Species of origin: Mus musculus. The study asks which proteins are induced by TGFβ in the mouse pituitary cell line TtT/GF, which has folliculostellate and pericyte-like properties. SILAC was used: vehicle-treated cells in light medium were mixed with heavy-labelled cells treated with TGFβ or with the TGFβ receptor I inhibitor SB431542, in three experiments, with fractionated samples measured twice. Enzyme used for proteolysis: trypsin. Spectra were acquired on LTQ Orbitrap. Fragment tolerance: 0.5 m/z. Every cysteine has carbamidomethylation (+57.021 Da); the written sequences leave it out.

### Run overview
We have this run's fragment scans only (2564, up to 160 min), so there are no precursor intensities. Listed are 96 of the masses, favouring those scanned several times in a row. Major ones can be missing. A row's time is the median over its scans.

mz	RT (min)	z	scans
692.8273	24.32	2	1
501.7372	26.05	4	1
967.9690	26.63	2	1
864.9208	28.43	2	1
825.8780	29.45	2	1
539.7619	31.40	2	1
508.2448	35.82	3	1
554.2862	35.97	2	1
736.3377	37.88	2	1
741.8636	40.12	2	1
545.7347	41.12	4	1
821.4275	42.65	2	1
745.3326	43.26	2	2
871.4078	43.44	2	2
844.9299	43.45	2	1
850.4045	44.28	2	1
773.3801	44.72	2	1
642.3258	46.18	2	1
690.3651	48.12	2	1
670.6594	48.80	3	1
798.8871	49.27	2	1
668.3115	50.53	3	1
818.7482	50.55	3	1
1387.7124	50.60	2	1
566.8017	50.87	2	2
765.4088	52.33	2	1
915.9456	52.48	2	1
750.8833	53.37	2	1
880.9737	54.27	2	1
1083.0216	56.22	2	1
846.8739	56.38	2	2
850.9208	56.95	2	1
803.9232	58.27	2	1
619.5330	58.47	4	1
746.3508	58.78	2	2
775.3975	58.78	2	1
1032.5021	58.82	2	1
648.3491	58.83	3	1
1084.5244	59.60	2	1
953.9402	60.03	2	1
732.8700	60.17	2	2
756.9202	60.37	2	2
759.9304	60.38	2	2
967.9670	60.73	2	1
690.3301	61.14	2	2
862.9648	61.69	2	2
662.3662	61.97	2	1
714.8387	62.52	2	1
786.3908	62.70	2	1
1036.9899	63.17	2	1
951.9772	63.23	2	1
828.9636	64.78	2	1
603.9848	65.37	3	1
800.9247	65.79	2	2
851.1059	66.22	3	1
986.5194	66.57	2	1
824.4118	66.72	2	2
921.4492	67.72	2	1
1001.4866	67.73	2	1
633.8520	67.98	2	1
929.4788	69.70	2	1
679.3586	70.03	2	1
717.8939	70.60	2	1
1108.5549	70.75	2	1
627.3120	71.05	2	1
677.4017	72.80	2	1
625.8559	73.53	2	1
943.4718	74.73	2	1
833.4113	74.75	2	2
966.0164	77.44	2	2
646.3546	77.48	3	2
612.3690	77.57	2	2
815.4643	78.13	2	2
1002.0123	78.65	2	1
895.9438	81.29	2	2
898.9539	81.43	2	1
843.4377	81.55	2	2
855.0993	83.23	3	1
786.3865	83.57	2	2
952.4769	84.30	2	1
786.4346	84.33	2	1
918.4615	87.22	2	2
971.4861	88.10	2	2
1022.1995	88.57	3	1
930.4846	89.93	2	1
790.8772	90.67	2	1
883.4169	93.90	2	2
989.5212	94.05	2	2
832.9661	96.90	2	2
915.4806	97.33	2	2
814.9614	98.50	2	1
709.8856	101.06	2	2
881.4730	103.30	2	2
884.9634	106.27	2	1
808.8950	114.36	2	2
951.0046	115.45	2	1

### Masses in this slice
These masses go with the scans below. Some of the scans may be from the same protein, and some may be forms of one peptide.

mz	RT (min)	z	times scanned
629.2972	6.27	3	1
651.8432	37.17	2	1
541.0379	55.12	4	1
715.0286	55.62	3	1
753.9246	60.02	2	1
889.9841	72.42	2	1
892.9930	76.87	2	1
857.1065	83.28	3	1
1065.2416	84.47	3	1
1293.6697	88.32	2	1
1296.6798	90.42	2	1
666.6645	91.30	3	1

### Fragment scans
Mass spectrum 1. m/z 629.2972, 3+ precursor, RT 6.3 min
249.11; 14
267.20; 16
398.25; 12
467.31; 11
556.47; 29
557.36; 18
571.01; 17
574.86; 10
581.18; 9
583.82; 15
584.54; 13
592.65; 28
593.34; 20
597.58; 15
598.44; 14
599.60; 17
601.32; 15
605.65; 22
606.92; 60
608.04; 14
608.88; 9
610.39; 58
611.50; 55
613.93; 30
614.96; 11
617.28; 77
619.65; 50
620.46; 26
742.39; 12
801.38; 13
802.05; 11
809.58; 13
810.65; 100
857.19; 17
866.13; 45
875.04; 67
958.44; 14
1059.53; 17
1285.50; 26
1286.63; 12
Leading candidate: HEAEK[Label:13C(6)]PETSENTETSGK[Label:13C(6)]
Confidence: 0.99
Protein: LIM domain and actin-binding protein 1 (Lima1, Q9ERG0)
Labelled peaks:
810.65: y15++
875.04: y16++
866.13: y16-H2O++
1285.50: y12+
1059.53: y10+
267.20: b2+
601.32: b5+
583.82: y16+++
249.11: b2-H2O+
958.44: y9+
801.38: y15-H2O++
742.39: y7+
1286.63: y12+ isotope
398.25: y4+
467.31: b4+

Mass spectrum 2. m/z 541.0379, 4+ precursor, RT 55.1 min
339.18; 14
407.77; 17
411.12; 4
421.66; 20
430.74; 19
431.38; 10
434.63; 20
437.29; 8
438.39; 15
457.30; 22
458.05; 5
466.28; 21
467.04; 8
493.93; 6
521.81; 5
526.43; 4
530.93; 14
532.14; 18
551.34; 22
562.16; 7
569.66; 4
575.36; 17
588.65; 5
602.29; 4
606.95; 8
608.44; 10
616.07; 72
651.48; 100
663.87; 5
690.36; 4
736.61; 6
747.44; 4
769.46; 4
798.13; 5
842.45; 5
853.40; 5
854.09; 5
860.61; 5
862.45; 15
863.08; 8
Leading candidate: AR[Label:13C(6)]PFPDGLAEDIDK[Label:13C(6)]GEVSAR[Label:13C(6)]
Confidence: 0.99
Protein: Elongation factor 2 (Eef2, P58252)
Labelled peaks:
651.48: y12++
616.07: y11++
551.34: y10++
466.28: b9++
434.63: y12+++
430.74: b8++
575.36: b5+
438.39: y4+
862.45: b16++
339.18: y3+
530.93: b10++
608.44: b17+++
606.95: y11-H2O++
437.29: y8++
736.61: y14++
493.93: y9++
798.13: b15++
860.61: b8+
747.44: b7+
690.36: b6+
769.46: b14++

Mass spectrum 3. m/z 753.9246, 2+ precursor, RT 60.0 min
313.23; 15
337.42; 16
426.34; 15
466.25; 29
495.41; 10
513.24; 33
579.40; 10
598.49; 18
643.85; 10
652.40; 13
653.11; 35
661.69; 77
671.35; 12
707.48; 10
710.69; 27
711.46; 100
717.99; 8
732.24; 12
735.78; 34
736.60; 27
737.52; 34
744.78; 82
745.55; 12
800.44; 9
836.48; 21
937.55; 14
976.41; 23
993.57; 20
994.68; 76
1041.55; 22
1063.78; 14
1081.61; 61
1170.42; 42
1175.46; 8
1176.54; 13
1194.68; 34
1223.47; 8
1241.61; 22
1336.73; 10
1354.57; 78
Leading candidate: AIQLSGTEQLEALK[Label:13C(6)]
Confidence: 0.99
Protein: COP9 signalosome complex subunit 4 (Cops4, O88544)
Labelled peaks:
744.78: p-H2O++
661.69: y12++
994.68: y9+
1081.61: y10+
1194.68: y11+
513.24: b5+
466.25: y4+
1241.61: b12+
1041.55: b10+
836.48: y7+
337.42: y3+
313.23: b3+
426.34: b4+
937.55: y8+
671.35: b7+
707.48: y6+
1336.73: b13-H2O+
579.40: y5+
495.41: b5-H2O+
800.44: b8+
1223.47: b12-H2O+

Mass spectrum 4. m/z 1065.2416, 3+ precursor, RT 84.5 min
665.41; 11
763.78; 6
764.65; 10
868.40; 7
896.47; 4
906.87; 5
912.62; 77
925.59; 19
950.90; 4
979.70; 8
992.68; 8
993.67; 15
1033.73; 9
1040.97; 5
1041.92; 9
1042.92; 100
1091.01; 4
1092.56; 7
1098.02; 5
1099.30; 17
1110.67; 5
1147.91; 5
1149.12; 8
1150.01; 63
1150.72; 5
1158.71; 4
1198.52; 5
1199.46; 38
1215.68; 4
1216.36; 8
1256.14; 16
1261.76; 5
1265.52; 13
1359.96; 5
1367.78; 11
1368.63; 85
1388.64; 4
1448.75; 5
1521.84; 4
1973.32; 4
Leading candidate: TDELPQLVTLPHPNLHGPEILDVPSTVQK[Label:13C(6)]
Confidence: 0.90
Protein: Fibronectin (Fn1, P11276)
Labelled peaks:
1042.92: y19++
1368.63: y25++
912.62: y25+++
1150.01: y21++
1199.46: y22++
925.59: y17++
1099.30: y20++
1256.14: y23++
993.67: y27+++
1265.52: b23++
665.41: y6+
764.65: y7+
1033.73: y19-H2O++
1149.12: b21-H2O++
992.68: y9+
979.70: b9-H2O+
763.78: y14++
1110.67: b10+
896.47: b8+
1215.68: b22++

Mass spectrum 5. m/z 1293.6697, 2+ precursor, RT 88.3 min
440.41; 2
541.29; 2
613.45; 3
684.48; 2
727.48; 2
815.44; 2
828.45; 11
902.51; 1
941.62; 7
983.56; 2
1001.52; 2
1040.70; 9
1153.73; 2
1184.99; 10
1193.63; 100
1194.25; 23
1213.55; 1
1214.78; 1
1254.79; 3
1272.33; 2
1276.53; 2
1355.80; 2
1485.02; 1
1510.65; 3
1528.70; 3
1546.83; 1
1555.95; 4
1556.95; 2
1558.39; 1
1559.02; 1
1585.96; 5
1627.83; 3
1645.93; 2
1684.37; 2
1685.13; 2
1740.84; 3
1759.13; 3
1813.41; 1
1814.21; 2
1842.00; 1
Leading candidate: SIPPYNTEVTETTIVITWTPAPR
Confidence: 0.99
Protein: Fibronectin (Fn1, P11276)
Labelled peaks:
1193.63: y21++
828.45: y7+
1184.99: y21-H2O++
1040.70: y9+
941.62: y8+
1585.96: y14+
1740.84: b16-H2O+
1627.83: b15-H2O+
1528.70: b14-H2O+
1254.79: y11+
1759.13: b16+
1153.73: y10+
541.29: y5+
1685.13: y15+
1814.21: y16+
440.41: y4+
727.48: y6+
983.56: b9-H2O+
1645.93: b15+
902.51: b8+
1546.83: b14+
1842.00: b17-H2O+

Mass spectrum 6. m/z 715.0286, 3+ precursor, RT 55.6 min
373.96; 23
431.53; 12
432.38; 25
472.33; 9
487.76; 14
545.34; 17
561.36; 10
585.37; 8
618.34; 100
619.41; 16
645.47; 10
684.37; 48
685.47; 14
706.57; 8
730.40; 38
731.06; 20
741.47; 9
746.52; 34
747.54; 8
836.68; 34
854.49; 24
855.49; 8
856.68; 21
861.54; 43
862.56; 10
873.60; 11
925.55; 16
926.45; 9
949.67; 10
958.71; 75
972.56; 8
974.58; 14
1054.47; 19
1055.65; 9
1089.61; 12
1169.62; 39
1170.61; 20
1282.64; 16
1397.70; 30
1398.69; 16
Leading candidate: ARPFPDGLAEDIDKGEVSAR
Confidence: 0.99
Protein: Elongation factor 2 (Eef2, P58252)
Labelled peaks:
618.34: y6+
958.71: y18++
684.37: b6+
861.54: y8+
1169.62: b11+
730.40: y14++
746.52: y7+
836.68: y16++
1397.70: b13+
432.38: y4+
854.49: b8+
373.96: y7++
856.68: b16++
1170.61: b11+ isotope
1054.47: b10+
545.34: y10++
619.41: y6+ isotope
1398.69: b13+ isotope
1282.64: b12+
925.55: b9+
974.58: y9+
685.47: b6+ isotope
1089.61: y10+
431.53: y8++
949.67: b18++ or y18-H2O++
645.47: y12++
862.56: y8+ isotope
561.36: y5+
926.45: b9+ isotope
741.47: b7+
472.33: b4+
1055.65: b10+ isotope
585.37: b11++
855.49: b8+ isotope
747.54: y7+ isotope

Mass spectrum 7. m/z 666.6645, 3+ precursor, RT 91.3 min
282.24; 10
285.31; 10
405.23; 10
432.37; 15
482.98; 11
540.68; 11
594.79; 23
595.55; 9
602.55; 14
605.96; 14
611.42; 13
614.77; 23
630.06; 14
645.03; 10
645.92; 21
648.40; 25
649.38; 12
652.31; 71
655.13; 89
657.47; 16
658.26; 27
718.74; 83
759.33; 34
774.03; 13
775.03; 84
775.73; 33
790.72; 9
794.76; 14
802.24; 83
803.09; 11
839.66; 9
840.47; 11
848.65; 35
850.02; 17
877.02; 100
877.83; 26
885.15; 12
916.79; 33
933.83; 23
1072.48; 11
Leading candidate: MNGFIDQIDGIVHFETR[Label:13C(6)]
Confidence: 0.99
Protein: COP9 signalosome complex subunit 4 (Cops4, O88544)
Labelled peaks:
877.02: y15++
775.03: y13++
718.74: y12++
652.31: b12++
848.65: y14++
933.83: y16++
850.02: b15-H2O++
540.68: y9++
482.98: y8++
282.24: y2+
839.66: y14-H2O++

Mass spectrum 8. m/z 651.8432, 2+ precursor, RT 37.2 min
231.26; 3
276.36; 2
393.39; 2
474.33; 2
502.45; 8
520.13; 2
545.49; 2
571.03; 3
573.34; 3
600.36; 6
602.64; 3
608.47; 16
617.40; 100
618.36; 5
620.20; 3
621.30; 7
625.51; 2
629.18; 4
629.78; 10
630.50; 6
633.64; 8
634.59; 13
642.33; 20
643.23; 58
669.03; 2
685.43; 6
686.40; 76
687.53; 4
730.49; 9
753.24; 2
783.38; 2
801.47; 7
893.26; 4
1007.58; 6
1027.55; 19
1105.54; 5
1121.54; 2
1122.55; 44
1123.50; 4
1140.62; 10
Leading candidate: R[Label:13C(6)]LPEDLYNDR[Label:13C(6)]
Confidence: 0.99
Protein: Cytochrome b-c1 complex subunit 7 (Uqcrb, Q9D855)
Labelled peaks:
617.40: b5+
686.40: y5+
643.23: p-H2O++
1122.55: b9+
1027.55: y8+
1140.62: y9+
730.49: b6+
502.45: b4+
801.47: y6+
1007.58: b8+
600.36: b5-NH3+
1105.54: b9-NH3+
618.36: b5+ isotope
687.53: y5+ isotope
571.03: y9++
573.34: y4+
474.33: a4+
783.38: y6-H2O+
276.36: b2+

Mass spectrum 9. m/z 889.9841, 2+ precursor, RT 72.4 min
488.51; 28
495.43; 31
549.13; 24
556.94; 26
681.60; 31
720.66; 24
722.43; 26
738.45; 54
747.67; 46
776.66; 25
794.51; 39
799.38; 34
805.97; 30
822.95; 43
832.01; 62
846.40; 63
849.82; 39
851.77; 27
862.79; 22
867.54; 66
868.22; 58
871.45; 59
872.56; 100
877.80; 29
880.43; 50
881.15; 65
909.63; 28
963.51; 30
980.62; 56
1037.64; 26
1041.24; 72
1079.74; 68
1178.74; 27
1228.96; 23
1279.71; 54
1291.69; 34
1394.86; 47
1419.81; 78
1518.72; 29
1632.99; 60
Leading candidate: GLDVDSLVIEHIQVNK
Confidence: 0.99
Protein: Large ribosomal subunit protein uL22 (Rpl17, Q9CPR4)
Labelled peaks:
1419.81: b13+
1079.74: y9+
867.54: y7+
881.15: p-H2O++
1632.99: b15+
980.62: y8+
1279.71: y11+
738.45: y6+
1394.86: y12+
747.67: y13++
799.38: b8+
1291.69: b12+
963.51: y8-NH3+
1518.72: b14+
488.51: y4+
1178.74: b11+

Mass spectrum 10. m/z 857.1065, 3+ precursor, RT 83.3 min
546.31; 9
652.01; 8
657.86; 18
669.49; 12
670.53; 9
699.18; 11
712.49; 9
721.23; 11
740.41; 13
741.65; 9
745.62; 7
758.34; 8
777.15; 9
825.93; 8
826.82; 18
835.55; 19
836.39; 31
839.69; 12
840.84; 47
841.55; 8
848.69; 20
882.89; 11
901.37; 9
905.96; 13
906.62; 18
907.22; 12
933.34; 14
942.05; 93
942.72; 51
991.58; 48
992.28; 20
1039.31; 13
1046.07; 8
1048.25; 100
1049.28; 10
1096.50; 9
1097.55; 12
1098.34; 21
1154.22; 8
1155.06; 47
Leading candidate: TCNVLVALEQQSPDIAQGVHLDR[Label:13C(6)]
Confidence: 0.90
Protein: S-adenosylmethionine synthase isoform type-2 (Mat2a, Q3THS6)
Labelled peaks:
1048.25: y19++
942.05: y17++
991.58: y18++
1155.06: y21++
906.62: y16++
740.41: b7-H2O+
1097.55: y20++
721.23: y13++ or b13++
699.18: y19+++
901.37: y8+
546.31: y4+
758.34: b7+
825.93: b15-H2O++

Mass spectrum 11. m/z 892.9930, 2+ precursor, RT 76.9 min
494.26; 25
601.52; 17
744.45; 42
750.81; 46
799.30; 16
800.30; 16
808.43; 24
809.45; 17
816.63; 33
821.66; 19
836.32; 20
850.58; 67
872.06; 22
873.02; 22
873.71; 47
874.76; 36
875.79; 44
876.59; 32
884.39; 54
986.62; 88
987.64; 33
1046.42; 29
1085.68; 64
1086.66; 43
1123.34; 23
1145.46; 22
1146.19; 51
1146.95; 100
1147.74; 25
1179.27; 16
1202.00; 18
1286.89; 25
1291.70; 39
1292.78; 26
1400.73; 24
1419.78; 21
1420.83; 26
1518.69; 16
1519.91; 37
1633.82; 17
Against scan 9, this peptide measures about 6.02 Da heavier. The peaks in common include that scan's b12+, b13+ and b14+. Moved by the same mass: scan 9's y4+ to 494.26, y6+ to 744.45, y8+ to 986.62, y9+ to 1085.68, y12+ to 1400.73.
Leading candidate: GLDVDSLVIEHIQVNK[Label:13C(6)]
Confidence: 0.99
Protein: Large ribosomal subunit protein uL22 (Rpl17, Q9CPR4)
Labelled peaks:
986.62: y8+
1085.68: y9+
884.39: p-H2O++
1086.66: y9+ isotope
744.45: y6+
1291.70: b12+
987.64: y8+ isotope
1292.78: b12+ isotope
494.26: y4+
1400.73: y12+
1419.78: b13+
1518.69: b14+
799.30: b8+ or y14-H2O++

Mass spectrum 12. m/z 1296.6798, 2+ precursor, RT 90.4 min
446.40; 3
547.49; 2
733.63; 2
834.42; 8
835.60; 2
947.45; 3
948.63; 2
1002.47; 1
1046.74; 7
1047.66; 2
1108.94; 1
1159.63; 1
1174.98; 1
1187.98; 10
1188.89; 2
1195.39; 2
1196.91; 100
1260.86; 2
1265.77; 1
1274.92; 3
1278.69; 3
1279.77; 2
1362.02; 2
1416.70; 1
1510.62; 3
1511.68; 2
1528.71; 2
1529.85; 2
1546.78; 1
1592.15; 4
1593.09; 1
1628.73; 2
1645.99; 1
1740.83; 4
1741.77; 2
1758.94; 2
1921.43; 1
Compared with scan 5, the neutral mass is about 6.02 Da heavier. The peaks in common include scan 5's b15+ and b16+. Moved by the same mass: scan 5's y4+ to 446.40, y5+ to 547.49, y7+ to 834.42, y8+ to 947.45, y9+ to 1046.74.
Leading candidate: SIPPYNTEVTETTIVITWTPAPR[Label:13C(6)]
Confidence: 0.99
Protein: Fibronectin (Fn1, P11276)
Labelled peaks:
1196.91: y21++
1187.98: y21-H2O++
834.42: y7+
1046.74: y9+
1740.83: b16-H2O+
1592.15: y14+
947.45: y8+
446.40: y4+
1260.86: y11+
1758.94: b16+
547.49: y5+
948.63: y8+ isotope
835.60: y7+ isotope
1741.77: b16-H2O+ isotope
1047.66: y9+ isotope
1593.09: y14+ isotope
1645.99: b15+

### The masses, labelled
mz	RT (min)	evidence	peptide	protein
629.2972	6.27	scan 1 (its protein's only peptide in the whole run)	HEAEK[Label:13C(6)]PETSENTETSGK[Label:13C(6)]	Lima1 (rests on one peptide)
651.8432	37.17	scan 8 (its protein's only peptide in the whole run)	R[Label:13C(6)]LPEDLYNDR[Label:13C(6)]	Uqcrb (rests on one peptide)
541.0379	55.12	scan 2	AR[Label:13C(6)]PFPDGLAEDIDK[Label:13C(6)]GEVSAR[Label:13C(6)]	Eef2
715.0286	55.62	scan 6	ARPFPDGLAEDIDKGEVSAR	Eef2
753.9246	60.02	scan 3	AIQLSGTEQLEALK[Label:13C(6)]	Cops4
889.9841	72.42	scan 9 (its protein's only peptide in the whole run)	GLDVDSLVIEHIQVNK	Rpl17 (rests on one peptide)
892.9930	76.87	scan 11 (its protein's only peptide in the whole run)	GLDVDSLVIEHIQVNK[Label:13C(6)]	Rpl17 (rests on one peptide)
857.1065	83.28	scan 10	TCNVLVALEQQSPDIAQGVHLDR[Label:13C(6)]	Mat2a
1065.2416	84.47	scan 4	TDELPQLVTLPHPNLHGPEILDVPSTVQK[Label:13C(6)]	Fn1
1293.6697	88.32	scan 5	SIPPYNTEVTETTIVITWTPAPR	Fn1
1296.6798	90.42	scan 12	SIPPYNTEVTETTIVITWTPAPR[Label:13C(6)]	Fn1
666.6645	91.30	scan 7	MNGFIDQIDGIVHFETR[Label:13C(6)]	Cops4

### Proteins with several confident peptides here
- Scans 3 and 7: 2 peptides of COP9 signalosome complex subunit 4 (Cops4, O88544). These scans cover residues 33-46 and 348-364 of its 406 residues.
- Scans 4, 5 and 12: 2 peptides of Fibronectin (Fn1, P11276). These scans cover residues 1089-1111 and 2081-2109 of its 2477 residues.